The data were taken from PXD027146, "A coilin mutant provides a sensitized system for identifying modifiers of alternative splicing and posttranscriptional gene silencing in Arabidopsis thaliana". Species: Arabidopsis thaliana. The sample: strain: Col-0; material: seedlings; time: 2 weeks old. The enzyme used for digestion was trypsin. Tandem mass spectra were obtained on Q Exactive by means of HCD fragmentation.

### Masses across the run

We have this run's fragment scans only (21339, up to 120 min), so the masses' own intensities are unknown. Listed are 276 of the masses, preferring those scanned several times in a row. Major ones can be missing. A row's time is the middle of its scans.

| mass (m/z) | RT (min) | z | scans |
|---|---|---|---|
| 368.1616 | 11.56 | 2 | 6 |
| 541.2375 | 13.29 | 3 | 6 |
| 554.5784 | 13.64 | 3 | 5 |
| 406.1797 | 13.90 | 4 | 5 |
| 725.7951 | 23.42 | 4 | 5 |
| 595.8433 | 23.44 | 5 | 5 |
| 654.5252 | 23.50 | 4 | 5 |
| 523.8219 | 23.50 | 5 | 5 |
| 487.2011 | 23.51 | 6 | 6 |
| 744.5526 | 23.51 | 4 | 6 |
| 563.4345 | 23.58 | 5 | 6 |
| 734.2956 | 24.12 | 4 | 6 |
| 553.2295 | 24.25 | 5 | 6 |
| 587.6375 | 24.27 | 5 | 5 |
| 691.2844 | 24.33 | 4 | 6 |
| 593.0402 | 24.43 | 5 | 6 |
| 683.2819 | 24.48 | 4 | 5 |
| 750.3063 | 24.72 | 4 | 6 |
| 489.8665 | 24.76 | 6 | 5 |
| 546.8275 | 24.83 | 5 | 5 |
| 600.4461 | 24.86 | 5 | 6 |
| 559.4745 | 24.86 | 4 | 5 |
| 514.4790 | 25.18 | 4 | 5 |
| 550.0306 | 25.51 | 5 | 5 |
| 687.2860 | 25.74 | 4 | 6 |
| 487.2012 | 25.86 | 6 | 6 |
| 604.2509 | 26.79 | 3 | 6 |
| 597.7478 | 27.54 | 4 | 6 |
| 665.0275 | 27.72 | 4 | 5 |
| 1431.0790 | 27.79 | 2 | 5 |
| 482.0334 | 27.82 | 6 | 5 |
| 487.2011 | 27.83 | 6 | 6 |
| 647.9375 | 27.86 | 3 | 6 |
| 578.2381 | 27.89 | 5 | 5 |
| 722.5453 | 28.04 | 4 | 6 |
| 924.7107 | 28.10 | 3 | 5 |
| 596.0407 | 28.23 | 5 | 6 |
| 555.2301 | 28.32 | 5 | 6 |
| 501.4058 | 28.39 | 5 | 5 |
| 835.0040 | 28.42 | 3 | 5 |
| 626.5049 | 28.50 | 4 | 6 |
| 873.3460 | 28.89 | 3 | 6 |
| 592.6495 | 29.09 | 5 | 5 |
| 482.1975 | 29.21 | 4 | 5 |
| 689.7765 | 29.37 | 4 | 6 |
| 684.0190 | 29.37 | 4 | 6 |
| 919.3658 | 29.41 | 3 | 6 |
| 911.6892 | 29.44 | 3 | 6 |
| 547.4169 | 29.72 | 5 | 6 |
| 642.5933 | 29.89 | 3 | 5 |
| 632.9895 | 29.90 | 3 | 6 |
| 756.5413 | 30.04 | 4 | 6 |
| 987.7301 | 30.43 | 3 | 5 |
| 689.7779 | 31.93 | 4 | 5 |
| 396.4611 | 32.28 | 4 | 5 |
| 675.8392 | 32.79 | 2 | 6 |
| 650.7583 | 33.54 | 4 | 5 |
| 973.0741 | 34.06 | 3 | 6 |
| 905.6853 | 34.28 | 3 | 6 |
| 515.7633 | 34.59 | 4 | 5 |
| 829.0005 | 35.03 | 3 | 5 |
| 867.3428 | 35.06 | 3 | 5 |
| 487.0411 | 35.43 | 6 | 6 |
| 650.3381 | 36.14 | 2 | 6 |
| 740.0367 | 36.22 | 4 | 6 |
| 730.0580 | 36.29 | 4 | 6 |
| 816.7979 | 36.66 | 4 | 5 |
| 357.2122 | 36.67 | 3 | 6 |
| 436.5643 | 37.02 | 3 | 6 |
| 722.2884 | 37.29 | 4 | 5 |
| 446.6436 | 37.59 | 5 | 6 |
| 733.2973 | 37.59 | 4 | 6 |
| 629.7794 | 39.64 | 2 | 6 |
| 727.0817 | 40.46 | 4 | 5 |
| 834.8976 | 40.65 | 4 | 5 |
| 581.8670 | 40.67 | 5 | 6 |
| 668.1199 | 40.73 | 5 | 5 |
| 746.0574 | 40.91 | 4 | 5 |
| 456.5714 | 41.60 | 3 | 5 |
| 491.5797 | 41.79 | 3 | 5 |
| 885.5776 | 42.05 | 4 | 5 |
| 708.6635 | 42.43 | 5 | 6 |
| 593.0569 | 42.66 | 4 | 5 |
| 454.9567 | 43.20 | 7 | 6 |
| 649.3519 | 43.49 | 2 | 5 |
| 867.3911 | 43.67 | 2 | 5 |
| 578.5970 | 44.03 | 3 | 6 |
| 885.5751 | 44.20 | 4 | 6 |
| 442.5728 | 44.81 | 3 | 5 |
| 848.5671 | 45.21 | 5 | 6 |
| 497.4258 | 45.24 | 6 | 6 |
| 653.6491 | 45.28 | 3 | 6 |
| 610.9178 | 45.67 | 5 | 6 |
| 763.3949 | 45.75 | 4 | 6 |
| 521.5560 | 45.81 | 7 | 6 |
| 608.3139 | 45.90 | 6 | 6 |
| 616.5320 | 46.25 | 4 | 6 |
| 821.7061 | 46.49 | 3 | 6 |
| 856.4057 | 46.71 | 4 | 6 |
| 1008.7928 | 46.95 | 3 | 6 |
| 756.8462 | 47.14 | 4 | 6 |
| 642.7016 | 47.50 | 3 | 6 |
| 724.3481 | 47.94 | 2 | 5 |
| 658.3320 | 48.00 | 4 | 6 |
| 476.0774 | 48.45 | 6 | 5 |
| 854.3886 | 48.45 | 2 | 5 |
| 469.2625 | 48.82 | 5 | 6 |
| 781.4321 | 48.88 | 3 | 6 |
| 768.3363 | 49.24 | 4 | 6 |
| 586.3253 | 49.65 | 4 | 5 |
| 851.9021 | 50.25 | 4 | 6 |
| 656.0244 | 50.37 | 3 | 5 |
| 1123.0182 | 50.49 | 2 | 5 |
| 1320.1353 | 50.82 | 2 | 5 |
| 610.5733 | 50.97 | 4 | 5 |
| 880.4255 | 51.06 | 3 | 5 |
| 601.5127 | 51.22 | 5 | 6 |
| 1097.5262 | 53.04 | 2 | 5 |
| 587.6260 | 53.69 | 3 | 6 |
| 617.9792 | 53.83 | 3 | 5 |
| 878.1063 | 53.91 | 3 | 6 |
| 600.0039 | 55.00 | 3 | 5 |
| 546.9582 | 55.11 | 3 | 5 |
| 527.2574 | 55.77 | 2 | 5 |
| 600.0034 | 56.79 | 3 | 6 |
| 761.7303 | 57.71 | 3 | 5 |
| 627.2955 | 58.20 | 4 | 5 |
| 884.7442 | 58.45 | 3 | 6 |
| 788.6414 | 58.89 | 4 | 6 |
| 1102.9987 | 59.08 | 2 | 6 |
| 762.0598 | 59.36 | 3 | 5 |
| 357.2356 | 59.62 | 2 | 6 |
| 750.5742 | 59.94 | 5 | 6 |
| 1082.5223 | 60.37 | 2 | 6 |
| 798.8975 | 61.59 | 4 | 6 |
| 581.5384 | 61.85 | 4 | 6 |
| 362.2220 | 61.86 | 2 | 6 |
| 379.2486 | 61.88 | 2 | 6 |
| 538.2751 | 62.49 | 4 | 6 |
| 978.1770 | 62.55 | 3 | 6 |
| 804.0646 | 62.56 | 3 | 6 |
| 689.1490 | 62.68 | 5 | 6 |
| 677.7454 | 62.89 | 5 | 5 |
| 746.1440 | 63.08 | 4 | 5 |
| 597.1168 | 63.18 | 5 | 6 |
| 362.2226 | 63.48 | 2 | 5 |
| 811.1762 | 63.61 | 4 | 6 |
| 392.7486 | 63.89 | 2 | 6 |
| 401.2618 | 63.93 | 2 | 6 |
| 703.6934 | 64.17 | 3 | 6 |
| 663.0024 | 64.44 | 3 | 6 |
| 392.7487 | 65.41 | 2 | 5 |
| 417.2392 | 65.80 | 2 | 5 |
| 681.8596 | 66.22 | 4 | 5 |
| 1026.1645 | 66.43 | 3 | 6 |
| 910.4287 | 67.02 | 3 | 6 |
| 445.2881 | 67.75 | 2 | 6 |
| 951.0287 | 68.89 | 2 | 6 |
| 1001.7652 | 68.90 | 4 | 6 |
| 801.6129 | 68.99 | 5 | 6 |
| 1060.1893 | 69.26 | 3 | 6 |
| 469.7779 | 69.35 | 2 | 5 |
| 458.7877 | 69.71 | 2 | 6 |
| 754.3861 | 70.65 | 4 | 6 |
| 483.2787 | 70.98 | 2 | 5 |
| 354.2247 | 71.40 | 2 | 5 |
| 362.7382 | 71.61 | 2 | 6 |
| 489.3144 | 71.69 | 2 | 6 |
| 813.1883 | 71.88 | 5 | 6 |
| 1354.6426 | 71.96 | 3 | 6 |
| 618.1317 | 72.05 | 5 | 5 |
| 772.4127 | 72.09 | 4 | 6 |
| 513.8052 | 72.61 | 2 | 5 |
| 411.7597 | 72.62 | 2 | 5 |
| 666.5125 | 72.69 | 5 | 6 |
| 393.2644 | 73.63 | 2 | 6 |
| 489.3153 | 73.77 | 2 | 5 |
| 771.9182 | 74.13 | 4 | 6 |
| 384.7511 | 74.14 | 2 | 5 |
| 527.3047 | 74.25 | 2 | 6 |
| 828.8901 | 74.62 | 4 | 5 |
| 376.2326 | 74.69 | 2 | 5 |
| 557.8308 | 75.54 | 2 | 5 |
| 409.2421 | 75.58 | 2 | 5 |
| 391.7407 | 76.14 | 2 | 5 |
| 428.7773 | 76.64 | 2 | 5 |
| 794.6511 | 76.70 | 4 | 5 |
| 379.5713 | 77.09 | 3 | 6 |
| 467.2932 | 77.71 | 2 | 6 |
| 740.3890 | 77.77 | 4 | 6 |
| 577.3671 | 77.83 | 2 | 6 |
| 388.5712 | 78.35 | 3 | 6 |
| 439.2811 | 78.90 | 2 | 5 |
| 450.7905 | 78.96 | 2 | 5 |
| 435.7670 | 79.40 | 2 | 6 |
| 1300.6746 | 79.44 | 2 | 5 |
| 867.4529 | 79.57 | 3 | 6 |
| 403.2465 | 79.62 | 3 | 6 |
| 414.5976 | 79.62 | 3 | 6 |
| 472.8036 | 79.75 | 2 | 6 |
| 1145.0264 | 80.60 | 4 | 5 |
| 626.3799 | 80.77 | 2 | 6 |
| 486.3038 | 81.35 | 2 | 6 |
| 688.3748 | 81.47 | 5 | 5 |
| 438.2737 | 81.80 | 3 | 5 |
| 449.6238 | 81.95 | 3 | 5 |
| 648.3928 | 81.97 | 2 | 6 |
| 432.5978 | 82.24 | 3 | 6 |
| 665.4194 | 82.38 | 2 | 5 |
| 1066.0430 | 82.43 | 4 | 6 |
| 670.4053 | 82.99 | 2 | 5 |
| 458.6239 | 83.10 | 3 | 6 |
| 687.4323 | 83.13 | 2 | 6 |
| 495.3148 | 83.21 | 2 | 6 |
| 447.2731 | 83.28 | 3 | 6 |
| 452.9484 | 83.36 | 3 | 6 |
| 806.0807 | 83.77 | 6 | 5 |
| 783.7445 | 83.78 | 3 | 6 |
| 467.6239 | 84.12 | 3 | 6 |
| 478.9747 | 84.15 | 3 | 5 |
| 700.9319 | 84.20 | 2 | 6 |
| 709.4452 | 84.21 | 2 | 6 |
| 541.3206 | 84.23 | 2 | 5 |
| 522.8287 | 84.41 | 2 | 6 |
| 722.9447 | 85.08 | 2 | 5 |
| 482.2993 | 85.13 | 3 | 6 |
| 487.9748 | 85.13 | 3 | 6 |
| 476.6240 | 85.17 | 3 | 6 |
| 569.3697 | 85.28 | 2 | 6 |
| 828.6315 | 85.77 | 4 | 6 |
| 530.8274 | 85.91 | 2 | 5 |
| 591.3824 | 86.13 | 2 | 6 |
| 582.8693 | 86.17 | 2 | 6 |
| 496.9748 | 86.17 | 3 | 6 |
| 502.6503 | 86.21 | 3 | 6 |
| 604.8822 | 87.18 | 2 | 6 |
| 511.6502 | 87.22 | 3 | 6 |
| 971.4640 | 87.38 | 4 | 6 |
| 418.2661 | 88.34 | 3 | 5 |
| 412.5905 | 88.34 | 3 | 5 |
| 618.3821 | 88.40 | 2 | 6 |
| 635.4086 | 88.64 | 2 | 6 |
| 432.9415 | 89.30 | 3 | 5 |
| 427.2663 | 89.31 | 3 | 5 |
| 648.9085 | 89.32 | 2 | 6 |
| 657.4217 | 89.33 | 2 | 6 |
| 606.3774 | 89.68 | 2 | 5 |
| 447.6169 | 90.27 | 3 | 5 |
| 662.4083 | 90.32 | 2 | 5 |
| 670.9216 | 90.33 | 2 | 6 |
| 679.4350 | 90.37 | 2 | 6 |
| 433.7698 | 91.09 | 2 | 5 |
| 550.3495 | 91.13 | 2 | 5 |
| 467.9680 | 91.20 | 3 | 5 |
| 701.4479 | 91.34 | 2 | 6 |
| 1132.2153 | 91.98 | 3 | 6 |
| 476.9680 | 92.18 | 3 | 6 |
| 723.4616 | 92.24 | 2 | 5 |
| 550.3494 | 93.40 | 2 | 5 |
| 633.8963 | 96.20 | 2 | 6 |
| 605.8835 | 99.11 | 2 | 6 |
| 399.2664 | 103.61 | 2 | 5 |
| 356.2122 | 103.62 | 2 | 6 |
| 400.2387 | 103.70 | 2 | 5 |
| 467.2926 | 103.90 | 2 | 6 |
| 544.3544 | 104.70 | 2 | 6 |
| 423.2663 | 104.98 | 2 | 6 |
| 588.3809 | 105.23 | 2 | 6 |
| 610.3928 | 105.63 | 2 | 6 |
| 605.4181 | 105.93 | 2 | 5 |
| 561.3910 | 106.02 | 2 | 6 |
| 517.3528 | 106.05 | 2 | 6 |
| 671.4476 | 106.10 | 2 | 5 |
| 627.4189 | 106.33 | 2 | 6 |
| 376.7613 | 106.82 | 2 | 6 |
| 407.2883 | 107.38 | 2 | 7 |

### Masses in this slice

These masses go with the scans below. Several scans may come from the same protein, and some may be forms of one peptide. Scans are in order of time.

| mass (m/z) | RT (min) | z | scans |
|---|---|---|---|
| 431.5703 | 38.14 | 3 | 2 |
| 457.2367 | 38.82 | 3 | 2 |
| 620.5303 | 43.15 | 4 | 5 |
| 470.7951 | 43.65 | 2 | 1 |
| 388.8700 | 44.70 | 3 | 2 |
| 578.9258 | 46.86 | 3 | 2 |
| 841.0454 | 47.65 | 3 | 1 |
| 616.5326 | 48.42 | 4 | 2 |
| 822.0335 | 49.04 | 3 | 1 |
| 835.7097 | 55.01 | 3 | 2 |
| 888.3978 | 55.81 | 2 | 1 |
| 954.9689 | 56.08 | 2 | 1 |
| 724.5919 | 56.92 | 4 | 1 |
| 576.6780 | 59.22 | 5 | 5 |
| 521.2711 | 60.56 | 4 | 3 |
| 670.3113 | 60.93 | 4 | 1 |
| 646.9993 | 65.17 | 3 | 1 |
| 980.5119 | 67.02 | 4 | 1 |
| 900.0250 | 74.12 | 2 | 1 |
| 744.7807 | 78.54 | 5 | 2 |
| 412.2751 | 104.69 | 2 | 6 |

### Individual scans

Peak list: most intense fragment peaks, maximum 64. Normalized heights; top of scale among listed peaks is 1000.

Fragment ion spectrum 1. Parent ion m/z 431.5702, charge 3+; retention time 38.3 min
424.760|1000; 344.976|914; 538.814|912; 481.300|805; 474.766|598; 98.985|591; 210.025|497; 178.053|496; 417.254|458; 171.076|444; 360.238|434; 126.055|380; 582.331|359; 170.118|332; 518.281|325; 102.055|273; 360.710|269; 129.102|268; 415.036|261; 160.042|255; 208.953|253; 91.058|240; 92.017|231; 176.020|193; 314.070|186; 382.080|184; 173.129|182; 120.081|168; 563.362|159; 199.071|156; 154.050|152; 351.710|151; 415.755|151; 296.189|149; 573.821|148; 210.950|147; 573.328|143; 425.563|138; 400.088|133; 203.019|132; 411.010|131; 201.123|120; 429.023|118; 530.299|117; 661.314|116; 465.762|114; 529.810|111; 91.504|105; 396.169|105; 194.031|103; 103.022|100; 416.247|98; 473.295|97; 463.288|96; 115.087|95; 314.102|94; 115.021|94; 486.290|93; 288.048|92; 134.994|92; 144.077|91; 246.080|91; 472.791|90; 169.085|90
Identified fragments:
563.36	y4
360.24	y5^2 +R
424.76	y6^2 +E
481.30	y7^2 +L
538.81	y8^2 +D
582.33	y9^2 +S
129.10	y1-18
415.76	y6-18^2
416.25	y6-17^2
472.79	y7-17^2
529.81	y8-18^2
530.30	y8-17^2
573.33	y9-18^2
573.82	y9-17^2
199.07	b2-18
314.10	b3-18
102.06	a1
425.56	precursor-18^3
120.08	immonium F
473.30	y7-17^2+i
Best candidate: ESDLERLFRK - high

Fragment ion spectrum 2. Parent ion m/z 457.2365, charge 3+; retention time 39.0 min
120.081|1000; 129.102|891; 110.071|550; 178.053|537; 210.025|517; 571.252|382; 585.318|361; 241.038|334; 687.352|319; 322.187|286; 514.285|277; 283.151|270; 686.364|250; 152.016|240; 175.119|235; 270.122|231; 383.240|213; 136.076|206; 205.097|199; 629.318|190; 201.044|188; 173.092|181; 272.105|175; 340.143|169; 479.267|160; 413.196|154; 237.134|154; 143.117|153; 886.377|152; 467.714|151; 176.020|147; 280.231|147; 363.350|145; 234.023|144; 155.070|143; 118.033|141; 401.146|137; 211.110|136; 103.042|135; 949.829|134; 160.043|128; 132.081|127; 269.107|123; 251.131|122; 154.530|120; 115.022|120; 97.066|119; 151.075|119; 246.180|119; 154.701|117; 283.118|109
Identified fragments:
246.18	y2 +VK
383.24	y3 +H
514.29	y4 +M
585.32	y5 +A
686.36	y6 +T
272.11	b2 +C(+39.99)K
401.15	b3 +E
571.25	b5 +LG
129.10	y1-18
340.14	internal AMH
110.07	immonium H
Best candidate: C(+39.99)KELGITAMHVK - medium

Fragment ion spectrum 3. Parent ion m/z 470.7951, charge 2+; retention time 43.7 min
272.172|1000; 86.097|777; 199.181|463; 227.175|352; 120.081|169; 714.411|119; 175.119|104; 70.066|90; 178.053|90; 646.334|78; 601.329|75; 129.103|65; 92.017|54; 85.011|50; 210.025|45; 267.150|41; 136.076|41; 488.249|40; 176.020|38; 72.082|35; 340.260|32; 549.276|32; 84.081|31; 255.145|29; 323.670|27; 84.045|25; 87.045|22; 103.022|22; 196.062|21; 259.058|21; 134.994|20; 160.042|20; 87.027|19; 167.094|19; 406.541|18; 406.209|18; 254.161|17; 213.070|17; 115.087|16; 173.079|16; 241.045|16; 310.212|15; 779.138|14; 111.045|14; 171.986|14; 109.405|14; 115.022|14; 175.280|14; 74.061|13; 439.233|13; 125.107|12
Identified fragments:
175.12	y1 +R
272.17	y2 +P
488.25	y4 +TD
601.33	y5 +L
714.41	y6 +I
227.18	b2 +LL
340.26	b3 +I
254.16	y2-18
255.15	y2-17
199.18	a2
70.07	immonium P
74.06	immonium T
86.10	immonium L/I
Best candidate: LLILTDPR - fairly high

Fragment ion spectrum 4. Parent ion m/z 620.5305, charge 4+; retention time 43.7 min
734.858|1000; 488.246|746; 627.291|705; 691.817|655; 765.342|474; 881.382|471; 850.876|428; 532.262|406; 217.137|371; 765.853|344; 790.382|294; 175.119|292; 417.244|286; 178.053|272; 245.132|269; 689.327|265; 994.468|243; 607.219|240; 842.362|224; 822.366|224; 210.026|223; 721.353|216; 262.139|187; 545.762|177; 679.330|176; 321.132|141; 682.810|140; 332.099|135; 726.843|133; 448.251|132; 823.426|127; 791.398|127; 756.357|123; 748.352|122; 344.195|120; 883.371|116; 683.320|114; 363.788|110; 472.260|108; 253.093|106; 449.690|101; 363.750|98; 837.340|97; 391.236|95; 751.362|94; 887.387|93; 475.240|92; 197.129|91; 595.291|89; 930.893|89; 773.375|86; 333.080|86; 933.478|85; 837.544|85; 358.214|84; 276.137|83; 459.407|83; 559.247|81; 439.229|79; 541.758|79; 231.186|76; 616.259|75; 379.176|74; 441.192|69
Identified fragments:
175.12	y1 +R
417.24	y3 +LE
532.26	y4 +D
748.35	y6 +ES
488.25	y8^2 +AR
545.76	y9^2 +D
627.29	y10^2 +Y
691.82	y11^2 +E
765.34	y12^2 +F
822.37	y13^2 +N
850.88	y14^2 +G
276.14	b2 +M(+15.99)K
472.26	b4 +PV
930.89	b15^2
682.81	y11-18^2
842.36	y14-17^2
332.10	internal C(+57.02)GN
344.20	internal PVF
Best candidate: M(+15.99)KPVFC(+57.02)GNFEYDARESDLER - high

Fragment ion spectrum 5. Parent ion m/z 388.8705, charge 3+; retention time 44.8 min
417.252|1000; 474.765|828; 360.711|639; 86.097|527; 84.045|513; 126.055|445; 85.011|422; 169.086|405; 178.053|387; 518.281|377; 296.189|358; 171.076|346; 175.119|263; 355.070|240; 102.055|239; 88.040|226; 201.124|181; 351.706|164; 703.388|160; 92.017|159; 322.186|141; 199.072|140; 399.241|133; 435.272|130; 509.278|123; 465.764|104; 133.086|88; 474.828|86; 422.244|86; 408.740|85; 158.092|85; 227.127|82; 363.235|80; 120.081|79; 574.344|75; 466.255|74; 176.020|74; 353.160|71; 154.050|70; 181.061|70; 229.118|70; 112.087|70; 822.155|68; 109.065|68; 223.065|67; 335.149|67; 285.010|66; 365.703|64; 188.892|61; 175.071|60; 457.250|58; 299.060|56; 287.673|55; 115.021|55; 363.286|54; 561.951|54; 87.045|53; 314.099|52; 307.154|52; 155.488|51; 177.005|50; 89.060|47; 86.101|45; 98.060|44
Against scan 1, this peptide measures about 128.10 Da lighter. Moved by the same mass, divided by the ion's charge: that scan's y4 to 435.27 (y3 here), y5^2 to 296.19 (y4^2 here), y6^2 to 360.71 (y5^2 here), y7^2 to 417.25 (y6^2 here), y8^2 to 474.77 (y7^2 here).
Identified fragments:
175.12	y1 +R
322.19	y2 +F
435.27	y3 +L
296.19	y4^2 +R
360.71	y5^2 +E
417.25	y6^2 +L
474.77	y7^2 +D
518.28	y8^2 +S
158.09	y1-17
574.34	y4-17
287.67	y4-17^2
703.39	y5-17
351.71	y5-18^2
408.74	y6-17^2
465.76	y7-18^2
466.26	y7-17^2
509.28	y8-18^2
199.07	b2-18
314.10	b3-18
102.06	a1
201.12	internal DL-28
229.12	internal DL
84.05	immonium E-18
86.10	immonium L/I
88.04	immonium D
112.09	immonium R-17
120.08	immonium F
Best candidate: ESDLERLFR - high

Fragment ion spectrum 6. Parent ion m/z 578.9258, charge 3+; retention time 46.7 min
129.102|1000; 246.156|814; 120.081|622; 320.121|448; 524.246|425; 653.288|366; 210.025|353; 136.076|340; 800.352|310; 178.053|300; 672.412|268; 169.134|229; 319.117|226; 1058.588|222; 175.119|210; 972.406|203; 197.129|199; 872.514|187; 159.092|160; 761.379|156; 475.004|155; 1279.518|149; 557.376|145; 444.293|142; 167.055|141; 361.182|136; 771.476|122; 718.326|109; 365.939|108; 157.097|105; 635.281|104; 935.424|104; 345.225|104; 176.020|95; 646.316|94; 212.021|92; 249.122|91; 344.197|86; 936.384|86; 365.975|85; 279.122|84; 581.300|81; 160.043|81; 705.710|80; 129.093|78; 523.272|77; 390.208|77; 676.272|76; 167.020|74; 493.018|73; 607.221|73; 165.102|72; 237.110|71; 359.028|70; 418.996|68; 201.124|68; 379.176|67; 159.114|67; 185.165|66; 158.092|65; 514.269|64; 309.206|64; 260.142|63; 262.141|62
Identified fragments:
175.12	y1 +R
246.16	y2 +A
361.18	y3 +D
524.25	y4 +Y
653.29	y5 +E
800.35	y6 +F
972.41	y8 +GN(+0.98)
1279.52	y10 +FC(+57.02)
260.14	b2 +MK
935.42	b8
158.09	y1-17
635.28	y5-18
320.12	internal GN(+0.98)F
344.20	internal PVF
676.27	internal PVFC(+57.02)GN(+0.98)
120.08	immonium F
136.08	immonium Y
Best candidate: MKPVFC(+57.02)GN(+0.98)FEYDAR - fairly high

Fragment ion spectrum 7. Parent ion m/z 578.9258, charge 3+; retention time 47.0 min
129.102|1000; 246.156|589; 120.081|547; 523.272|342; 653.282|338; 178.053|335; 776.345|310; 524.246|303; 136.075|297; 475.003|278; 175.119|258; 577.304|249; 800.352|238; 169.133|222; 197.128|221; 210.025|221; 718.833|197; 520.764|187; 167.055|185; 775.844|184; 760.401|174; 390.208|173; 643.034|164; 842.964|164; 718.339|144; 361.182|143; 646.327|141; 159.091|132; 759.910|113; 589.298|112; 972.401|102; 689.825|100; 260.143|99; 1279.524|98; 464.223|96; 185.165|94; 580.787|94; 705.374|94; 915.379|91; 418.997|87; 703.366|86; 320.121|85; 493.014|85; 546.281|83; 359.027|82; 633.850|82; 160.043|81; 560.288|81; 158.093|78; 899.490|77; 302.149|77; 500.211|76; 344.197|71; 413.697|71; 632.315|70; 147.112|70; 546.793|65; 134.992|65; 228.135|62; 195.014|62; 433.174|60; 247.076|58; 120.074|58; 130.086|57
Same precursor as scan 6 and at about the same time. Shared peaks include that scan's y1, y2, y3, y4, y5, y6, y8 and y10.
Identified fragments:
175.12	y1 +R
246.16	y2 +A
361.18	y3 +D
524.25	y4 +Y
653.28	y5 +E
800.35	y6 +F
915.38	y7 +N(+0.98)
972.40	y8 +G
1279.52	y10 +FC(+57.02)
260.14	b2 +MK
158.09	y1-17
344.20	internal PVF
120.08	immonium F
136.08	immonium Y
Best candidate: MKPVFC(+57.02)GN(+0.98)FEYDAR - high

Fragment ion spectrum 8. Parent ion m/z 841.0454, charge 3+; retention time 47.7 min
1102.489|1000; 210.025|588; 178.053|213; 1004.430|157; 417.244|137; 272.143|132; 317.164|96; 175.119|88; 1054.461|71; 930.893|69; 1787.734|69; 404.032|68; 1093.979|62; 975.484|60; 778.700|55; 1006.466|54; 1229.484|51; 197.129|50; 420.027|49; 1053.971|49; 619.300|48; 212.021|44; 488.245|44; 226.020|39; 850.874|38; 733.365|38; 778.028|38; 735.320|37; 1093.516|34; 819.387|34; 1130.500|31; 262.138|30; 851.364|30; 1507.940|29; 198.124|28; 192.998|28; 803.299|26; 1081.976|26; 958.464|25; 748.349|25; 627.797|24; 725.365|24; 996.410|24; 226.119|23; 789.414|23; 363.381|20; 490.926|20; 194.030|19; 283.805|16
Compared with scan 4, this peptide measures about 42.02 Da heavier. Shared peaks include that scan's y1, y3, y6, y8^2 and y14^2.
Identified fragments:
175.12	y1 +R
417.24	y3 +LE
619.30	y5 +SD
748.35	y6 +E
975.48	y8 +AR
488.25	y8^2
850.87	y14^2
930.89	y15^2 +C(+57.02)
1004.43	y16^2 +F
1053.97	y17^2 +V
1102.49	y18^2 +P
778.03	y19^3 +K
958.46	y8-17
1093.98	y18-17^2
197.13	internal PV
Best candidate: (+42.01)-M(+15.99)KPVFC(+57.02)GNFEYDARESDLER - high

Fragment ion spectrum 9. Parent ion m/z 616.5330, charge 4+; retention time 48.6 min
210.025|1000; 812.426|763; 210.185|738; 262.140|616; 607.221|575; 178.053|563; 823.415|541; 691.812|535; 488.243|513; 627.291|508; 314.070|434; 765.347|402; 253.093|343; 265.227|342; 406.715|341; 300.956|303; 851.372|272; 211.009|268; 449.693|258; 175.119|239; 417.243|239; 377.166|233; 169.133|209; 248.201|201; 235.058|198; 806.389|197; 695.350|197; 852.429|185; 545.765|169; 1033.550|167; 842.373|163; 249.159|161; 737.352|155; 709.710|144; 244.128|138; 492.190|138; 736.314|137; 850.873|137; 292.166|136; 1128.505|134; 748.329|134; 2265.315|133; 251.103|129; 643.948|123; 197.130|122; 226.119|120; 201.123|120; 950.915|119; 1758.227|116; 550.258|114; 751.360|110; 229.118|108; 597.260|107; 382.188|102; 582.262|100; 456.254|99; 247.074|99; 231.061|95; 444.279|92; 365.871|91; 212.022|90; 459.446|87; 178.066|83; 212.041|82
Compared with scan 4, this peptide measures about 15.99 Da lighter. Shared peaks include scan 4's y1, y3, y8^2, y9^2, y10^2, y11^2, y12^2 and y14^2.
Identified fragments:
175.12	y1 +R
417.24	y3 +LE
488.24	y8^2
545.77	y9^2 +D
627.29	y10^2 +Y
691.81	y11^2 +E
765.35	y12^2 +F
850.87	y14^2 +GN
382.19	b6^2
842.37	y14-17^2
597.26	b10-17^2
736.31	b12-17^2
851.37	y14^2+i
Best candidate: MKPVFC(+57.02)GNFEYDARESDLER - fairly high

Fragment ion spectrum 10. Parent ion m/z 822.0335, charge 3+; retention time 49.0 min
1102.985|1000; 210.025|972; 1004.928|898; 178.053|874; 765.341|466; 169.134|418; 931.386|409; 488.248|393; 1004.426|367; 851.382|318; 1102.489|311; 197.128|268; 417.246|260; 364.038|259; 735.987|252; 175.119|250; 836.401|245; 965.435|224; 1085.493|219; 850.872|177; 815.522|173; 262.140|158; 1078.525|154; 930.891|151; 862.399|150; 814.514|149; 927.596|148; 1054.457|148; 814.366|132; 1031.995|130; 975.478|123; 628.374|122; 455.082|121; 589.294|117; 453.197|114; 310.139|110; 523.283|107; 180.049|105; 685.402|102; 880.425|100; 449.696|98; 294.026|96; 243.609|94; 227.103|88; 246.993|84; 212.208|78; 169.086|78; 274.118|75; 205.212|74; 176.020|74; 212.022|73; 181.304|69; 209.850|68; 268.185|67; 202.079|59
Against scan 9, the neutral mass is about 0.98 Da heavier. The peaks in common include scan 9's y1, y3, y8^2 and y12^2.
Identified fragments:
175.12	y1 +R
417.25	y3 +LE
975.48	y8
488.25	y8^2
765.34	y12^2
851.38	y14^2 +GN(+0.98)
931.39	y15^2 +C(+57.02)
1004.93	y16^2 +F
1054.46	y17^2 +V
1102.99	y18^2 +P
Best candidate: MKPVFC(+57.02)GN(+0.98)FEYDARESDLER - fairly high

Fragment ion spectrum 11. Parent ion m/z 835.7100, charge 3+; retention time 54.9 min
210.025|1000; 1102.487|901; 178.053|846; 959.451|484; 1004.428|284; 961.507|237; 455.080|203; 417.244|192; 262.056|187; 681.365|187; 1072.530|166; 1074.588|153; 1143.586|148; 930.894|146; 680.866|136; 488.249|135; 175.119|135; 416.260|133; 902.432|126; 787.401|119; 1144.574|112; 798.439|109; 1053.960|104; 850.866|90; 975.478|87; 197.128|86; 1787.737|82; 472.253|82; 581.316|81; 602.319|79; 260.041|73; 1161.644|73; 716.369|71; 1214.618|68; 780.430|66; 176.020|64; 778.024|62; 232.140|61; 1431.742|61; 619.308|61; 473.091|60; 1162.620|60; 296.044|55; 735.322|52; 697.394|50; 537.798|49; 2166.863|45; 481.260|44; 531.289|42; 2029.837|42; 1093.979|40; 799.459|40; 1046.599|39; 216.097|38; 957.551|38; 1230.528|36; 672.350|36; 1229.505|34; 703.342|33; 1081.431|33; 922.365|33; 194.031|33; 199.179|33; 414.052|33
Against scan 8, the neutral mass is about 16.01 Da lighter. Recurring here: scan 8's y8, y8^2, y14^2, y15^2, y16^2, y17^2, y18^2 and y19^3.
Identified fragments:
175.12	y1 +R
417.24	y3 +LE
619.31	y5 +SD
975.48	y8 +ARE
488.25	y8^2
850.87	y14^2
930.89	y15^2 +C(+57.02)
1004.43	y16^2 +F
1053.96	y17^2 +V
1102.49	y18^2 +P
735.32	y18^3
778.02	y19^3 +K
1093.98	y18-17^2
Best candidate: (+42.01)-MKPVFC(+57.02)GNFEYDARESDLER - fairly high

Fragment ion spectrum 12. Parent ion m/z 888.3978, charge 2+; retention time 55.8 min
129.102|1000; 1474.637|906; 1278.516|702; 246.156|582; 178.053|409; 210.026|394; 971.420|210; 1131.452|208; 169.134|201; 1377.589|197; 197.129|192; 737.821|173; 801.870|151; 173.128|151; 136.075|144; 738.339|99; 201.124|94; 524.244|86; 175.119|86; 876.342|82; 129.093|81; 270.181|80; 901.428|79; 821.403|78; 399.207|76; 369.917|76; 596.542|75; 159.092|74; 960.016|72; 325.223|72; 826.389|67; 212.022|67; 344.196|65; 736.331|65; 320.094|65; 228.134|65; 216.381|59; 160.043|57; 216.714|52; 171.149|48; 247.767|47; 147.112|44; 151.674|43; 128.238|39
Against scan 11, the neutral mass is about 729.33 Da lighter. The peaks in common include that scan's y1. Shifted by that mass, divided by the ion's charge: scan 11's y8 to 246.16 (y2 here), y18^2 to 737.82 (y12^2 here).
Identified fragments:
175.12	y1 +R
246.16	y2 +A
524.24	y4 +YD
971.42	y8
1131.45	y9 +C(+57.02)
1278.52	y10 +F
1377.59	y11 +V
1474.64	y12 +P
737.82	y12^2
801.87	y13^2 +K
399.21	b3 +(+42.01)-MKP
169.13	internal PV-28
197.13	internal PV
325.22	internal KPV
344.20	internal PVF
136.08	immonium Y
Best candidate: (+42.01)-MKPVFC(+57.02)GNFEYDAR - high

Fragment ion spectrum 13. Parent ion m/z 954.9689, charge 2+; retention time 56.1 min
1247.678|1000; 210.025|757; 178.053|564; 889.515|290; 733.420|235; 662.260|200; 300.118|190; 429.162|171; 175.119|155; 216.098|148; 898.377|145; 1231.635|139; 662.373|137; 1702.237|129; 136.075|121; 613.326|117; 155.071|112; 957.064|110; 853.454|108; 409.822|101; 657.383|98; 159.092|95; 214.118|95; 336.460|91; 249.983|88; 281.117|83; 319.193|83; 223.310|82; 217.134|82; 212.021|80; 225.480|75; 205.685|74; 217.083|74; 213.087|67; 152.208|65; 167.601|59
Identified fragments:
175.12	y1 +R
662.37	y6
733.42	y7 +A
889.52	y9 +GV
1247.68	y12 +PFN
662.26	b6
213.09	b2-18
300.12	b3-18
429.16	b4-18
Best candidate: (+42.01)-STSENTPFNGVASSTIVR - fairly high

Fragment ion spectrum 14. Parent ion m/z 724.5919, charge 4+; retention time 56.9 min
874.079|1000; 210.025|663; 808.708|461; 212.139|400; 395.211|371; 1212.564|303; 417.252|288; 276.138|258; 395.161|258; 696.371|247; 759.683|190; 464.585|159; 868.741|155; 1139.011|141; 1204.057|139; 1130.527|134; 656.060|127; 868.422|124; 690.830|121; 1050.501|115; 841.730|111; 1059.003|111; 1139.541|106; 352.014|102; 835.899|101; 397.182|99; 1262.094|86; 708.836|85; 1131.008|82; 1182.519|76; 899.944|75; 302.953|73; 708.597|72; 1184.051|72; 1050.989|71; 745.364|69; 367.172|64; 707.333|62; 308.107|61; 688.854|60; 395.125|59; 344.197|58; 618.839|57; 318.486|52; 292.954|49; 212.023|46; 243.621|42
Compared with scan 4, this peptide measures about 416.25 Da heavier. Shared peaks include that scan's b2. Shifted by that mass, divided by the ion's charge: that scan's y8^2 to 696.37 (y11^2 here), y11^2 to 899.94 (y14^2 here), y14^2 to 1059.00 (y17^2 here).
Identified fragments:
417.25	y6^2
696.37	y11^2
464.59	y11^3
899.94	y14^2 +EYD
1059.00	y17^2 +GNF
1139.01	y18^2 +C(+57.02)
759.68	y18^3
1212.56	y19^2 +F
808.71	y19^3
1262.09	y20^2 +V
841.73	y20^3
874.08	y21^3 +P
276.14	b2 +M(+15.99)K
745.36	y12-17^2
1050.50	y17-17^2
1204.06	y19-17^2
212.14	b2-64
708.60	precursor-64^4
308.11	internal FC(+57.02)
344.20	internal PVF
Best candidate: M(+15.99)KPVFC(+57.02)GNFEYDARESDLERLFR - fairly high

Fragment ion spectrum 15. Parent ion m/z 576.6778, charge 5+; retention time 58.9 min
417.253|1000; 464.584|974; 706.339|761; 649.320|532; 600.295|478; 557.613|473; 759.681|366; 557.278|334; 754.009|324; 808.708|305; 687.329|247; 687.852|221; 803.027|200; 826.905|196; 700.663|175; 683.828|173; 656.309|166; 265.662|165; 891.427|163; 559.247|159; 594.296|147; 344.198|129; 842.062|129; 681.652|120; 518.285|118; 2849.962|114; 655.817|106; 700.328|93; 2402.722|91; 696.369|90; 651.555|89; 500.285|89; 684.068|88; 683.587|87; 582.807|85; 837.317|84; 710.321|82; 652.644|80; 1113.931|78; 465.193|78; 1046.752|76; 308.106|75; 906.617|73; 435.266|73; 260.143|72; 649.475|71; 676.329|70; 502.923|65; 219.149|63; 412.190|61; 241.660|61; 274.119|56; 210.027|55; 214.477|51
Compared with scan 14, this peptide measures about 15.99 Da lighter. Recurring here: that scan's y6^2, y11^2, y11^3, y18^3 and y19^3.
Identified fragments:
435.27	y3 +LFR
417.25	y6^2 +LER
518.29	y8^2 +SD
582.81	y9^2 +E
696.37	y11^2 +AR
464.58	y11^3
502.92	y12^3 +D
557.28	y13^3 +Y
600.30	y14^3 +E
649.32	y15^3 +F
687.33	y16^3 +N
706.34	y17^3 +G
759.68	y18^3 +C(+57.02)
808.71	y19^3 +F
260.14	b2 +MK
687.85	y11-17^2
826.91	y13-17^2
891.43	y14-17^2
308.11	internal FC(+57.02)
344.20	internal PVF
557.61	y13^3+i
Best candidate: MKPVFC(+57.02)GNFEYDARESDLERLFR - high

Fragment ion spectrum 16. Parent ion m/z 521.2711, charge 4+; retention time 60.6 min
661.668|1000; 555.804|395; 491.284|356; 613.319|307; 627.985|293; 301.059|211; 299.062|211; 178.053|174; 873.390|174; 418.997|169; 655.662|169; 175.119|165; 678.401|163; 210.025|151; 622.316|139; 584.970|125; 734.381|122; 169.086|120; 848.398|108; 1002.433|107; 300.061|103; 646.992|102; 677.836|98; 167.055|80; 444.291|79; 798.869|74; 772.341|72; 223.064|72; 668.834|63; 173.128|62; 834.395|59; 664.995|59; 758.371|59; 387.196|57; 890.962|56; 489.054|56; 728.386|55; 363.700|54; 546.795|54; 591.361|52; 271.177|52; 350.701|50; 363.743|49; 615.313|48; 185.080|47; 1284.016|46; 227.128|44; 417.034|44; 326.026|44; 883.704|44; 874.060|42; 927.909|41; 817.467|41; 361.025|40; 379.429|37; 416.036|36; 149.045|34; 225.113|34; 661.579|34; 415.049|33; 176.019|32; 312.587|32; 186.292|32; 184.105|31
Identified fragments:
175.12	y1 +R
444.29	y4 +GVI
591.36	y5 +F
491.28	y8^2 +FRS
555.80	y9^2 +E
613.32	y10^2 +D
677.84	y11^2 +E
734.38	y12^2 +L
584.97	y14^3 +RE
627.99	y15^3 +E
661.67	y16^3 +T
615.31	b5
728.39	b6 +L
848.40	b14^2
271.18	y2-17
817.47	y7-17
546.80	y9-18^2
668.83	y11-18^2
173.13	a2
387.20	internal TER
Best candidate: VTERELEDEFRSFGVIR - high

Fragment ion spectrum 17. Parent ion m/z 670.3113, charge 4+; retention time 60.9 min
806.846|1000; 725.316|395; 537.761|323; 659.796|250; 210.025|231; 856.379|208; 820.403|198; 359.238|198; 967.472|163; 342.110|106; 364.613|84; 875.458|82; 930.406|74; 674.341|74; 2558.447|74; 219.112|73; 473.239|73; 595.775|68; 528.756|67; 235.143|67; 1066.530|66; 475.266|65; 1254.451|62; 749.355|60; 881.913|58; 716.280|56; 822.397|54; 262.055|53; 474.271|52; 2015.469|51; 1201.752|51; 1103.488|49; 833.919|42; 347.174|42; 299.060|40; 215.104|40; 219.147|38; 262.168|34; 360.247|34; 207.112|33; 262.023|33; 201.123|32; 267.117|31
Identified fragments:
359.24	y3 +AIR
474.27	y4 +D
674.34	y6 +AE
473.24	y8^2 +RD
537.76	y9^2 +E
659.80	y11^2 +ED
725.32	y12^2 +M
806.85	y13^2 +Y
856.38	y14^2 +V
215.10	b2 +VD
749.36	b7
820.40	b8 +A
967.47	b9 +F
1066.53	b10 +V
528.76	y9-18^2
219.11	internal FA
Best candidate: VDMKAGFAFVYMEDERDAEDAIR - high

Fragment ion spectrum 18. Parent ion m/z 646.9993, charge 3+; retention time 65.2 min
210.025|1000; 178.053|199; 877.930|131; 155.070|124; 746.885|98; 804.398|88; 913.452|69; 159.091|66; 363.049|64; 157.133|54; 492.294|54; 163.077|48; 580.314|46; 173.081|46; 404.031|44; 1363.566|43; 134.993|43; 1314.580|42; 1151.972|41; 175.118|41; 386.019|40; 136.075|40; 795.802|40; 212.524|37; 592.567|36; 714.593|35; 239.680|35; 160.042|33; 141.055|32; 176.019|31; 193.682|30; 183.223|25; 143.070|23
Identified fragments:
175.12	y1 +R
580.31	y11^2
746.89	y13^2 +FW
804.40	y14^2 +D
877.93	y15^2 +F
913.45	y16^2 +A
157.13	a2
159.09	immonium W
Best candidate: LAFDFWNLRAESLSGGR - fairly high

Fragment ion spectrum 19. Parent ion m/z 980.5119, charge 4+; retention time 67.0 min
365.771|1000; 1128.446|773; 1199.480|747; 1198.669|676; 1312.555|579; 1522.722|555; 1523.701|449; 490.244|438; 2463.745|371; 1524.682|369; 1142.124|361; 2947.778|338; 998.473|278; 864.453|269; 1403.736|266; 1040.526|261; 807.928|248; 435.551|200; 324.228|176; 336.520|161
Identified fragments:
490.24	y4
1128.45	y9
1199.48	y10 +A
1312.56	y11 +I
1142.12	b21^2
1198.67	b22^2 +I
324.23	internal IPI
Best candidate: LLILTDPRTDHQPIKEGALGNIPIIAFC(+57.02)DTDSPMR with an M+1 precursor - low

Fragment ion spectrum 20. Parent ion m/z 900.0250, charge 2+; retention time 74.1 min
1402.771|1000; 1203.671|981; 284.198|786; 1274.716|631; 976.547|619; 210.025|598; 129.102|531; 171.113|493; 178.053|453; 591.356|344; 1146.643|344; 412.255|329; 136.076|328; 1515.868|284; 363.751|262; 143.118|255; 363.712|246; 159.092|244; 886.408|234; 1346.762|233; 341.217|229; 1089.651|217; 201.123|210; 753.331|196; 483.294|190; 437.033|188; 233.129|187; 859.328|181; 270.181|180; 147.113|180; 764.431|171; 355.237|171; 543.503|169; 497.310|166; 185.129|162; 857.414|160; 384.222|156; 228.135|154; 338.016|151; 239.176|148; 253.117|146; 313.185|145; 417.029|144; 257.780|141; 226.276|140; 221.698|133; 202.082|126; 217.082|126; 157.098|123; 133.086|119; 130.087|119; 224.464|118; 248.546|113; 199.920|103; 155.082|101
Identified fragments:
147.11	y1 +K
591.36	y5
976.55	y9
1089.65	y10 +I
1146.64	y11 +G
1203.67	y12 +G
1274.72	y13 +A
1402.77	y15 +GA
1515.87	y16 +L
171.11	b2 +VA
284.20	b3 +I
129.10	y1-18
130.09	y1-17
143.12	a2
185.13	internal AI
201.12	internal SL
228.14	internal GGI
313.19	internal LGAA
355.24	internal AILG
Best candidate: VAILGAAGGIGQSLSLLMK - high

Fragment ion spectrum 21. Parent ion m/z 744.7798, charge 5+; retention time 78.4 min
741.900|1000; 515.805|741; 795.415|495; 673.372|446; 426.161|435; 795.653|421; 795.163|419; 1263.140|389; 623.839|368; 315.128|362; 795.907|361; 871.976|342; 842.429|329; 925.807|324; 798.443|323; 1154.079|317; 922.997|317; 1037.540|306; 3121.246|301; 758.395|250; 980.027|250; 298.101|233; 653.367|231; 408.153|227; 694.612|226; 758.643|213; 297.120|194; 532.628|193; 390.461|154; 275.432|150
Identified fragments:
515.81	y9^2
623.84	y11^2 +TD
673.37	y12^2 +V
741.90	y13^2 +H
798.44	y14^2 +I
532.63	y14^3
871.98	y15^2 +F
980.03	y17^2 +DT
1154.08	y20^2 +SFN
1263.14	y22^2 +FA
842.43	y22^3
925.81	y24^3 +HI
298.10	b3-18
426.16	b4-18
297.12	internal GEQ-18
315.13	internal GEQ
Best candidate: EGEQVFGVVHIFASFNDTFIHVTDLSGRETLVR - fairly high

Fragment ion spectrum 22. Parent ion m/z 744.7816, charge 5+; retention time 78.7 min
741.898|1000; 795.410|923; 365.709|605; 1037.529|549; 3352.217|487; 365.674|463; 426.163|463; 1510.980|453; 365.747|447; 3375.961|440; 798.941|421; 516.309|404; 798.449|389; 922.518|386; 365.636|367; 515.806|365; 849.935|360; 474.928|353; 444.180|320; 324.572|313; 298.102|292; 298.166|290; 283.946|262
Same precursor as scan 21 and at about the same time. Shared peaks include that scan's y9^2, y13^2 and y14^2.
Identified fragments:
515.81	y9^2
741.90	y13^2
798.45	y14^2 +I
922.52	y16^2 +TF
444.18	b4
298.10	b3-18
426.16	b4-18
516.31	y9^2+i
Best candidate: EGEQVFGVVHIFASFNDTFIHVTDLSGRETLVR - low

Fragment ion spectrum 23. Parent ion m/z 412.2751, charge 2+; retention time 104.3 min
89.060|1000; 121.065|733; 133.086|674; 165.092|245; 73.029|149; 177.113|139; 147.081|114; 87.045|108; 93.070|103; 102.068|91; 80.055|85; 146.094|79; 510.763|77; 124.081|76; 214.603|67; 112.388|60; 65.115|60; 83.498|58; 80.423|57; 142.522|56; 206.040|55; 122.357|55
Identified fragments: -
Best candidate: no peptide assigned

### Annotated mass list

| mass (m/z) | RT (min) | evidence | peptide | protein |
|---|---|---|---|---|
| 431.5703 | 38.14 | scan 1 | ESDLERLFRK | RS41 |
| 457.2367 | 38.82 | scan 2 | C(+39.99)KELGITAMHVK (uncertain) | RPS14B (or a close relative), if the peptide is right |
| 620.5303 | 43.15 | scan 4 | M(+15.99)KPVFC(+57.02)GNFEYDARESDLER | RS41 |
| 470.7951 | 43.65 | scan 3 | LLILTDPR | RPSaA (or a close relative) |
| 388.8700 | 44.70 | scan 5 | ESDLERLFR | RS41 |
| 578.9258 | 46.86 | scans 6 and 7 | MKPVFC(+57.02)GN(+0.98)FEYDAR | RS41 (or a close relative) |
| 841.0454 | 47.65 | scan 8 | (+42.01)-M(+15.99)KPVFC(+57.02)GNFEYDARESDLER | RS41 |
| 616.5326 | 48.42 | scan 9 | MKPVFC(+57.02)GNFEYDARESDLER | RS41 |
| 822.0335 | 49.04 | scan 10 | MKPVFC(+57.02)GN(+0.98)FEYDARESDLER | RS41 |
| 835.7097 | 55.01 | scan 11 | (+42.01)-MKPVFC(+57.02)GNFEYDARESDLER | RS41 |
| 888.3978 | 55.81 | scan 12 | (+42.01)-MKPVFC(+57.02)GNFEYDAR | RS41 (or a close relative) |
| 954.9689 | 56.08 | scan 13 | (+42.01)-STSENTPFNGVASSTIVR | NIT2 |
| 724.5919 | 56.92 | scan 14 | M(+15.99)KPVFC(+57.02)GNFEYDARESDLERLFR | RS41 |
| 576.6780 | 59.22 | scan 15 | MKPVFC(+57.02)GNFEYDARESDLERLFR | RS41 |
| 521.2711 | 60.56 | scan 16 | VTERELEDEFRSFGVIR | RSZ22A |
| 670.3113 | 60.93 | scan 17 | VDMKAGFAFVYMEDERDAEDAIR | RS41 (or a close relative) |
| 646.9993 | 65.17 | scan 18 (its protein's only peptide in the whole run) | LAFDFWNLRAESLSGGR | AIR12 (rests on one peptide) |
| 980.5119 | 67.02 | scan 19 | LLILTDPRTDHQPIKEGALGNIPIIAFC(+57.02)DTDSPMR with an M+1 precursor (uncertain) | RPSaA, if the peptide is right |
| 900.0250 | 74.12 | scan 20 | VAILGAAGGIGQSLSLLMK | PMDH2 |
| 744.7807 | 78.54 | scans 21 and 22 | EGEQVFGVVHIFASFNDTFIHVTDLSGRETLVR | RPS14B (or a close relative) |
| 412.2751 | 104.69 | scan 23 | no label | - |

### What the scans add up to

- Scans 1, 4, 5, 6, 7, 8, 9, 10, 11, 12, 14, 15 and 17: 6 peptides of Serine/arginine-rich splicing factor RS41 (RS41, P92966). These scans cover residues 1-24 and 31-53 of its 356 residues. 2 of the peptides could also come from a close relative.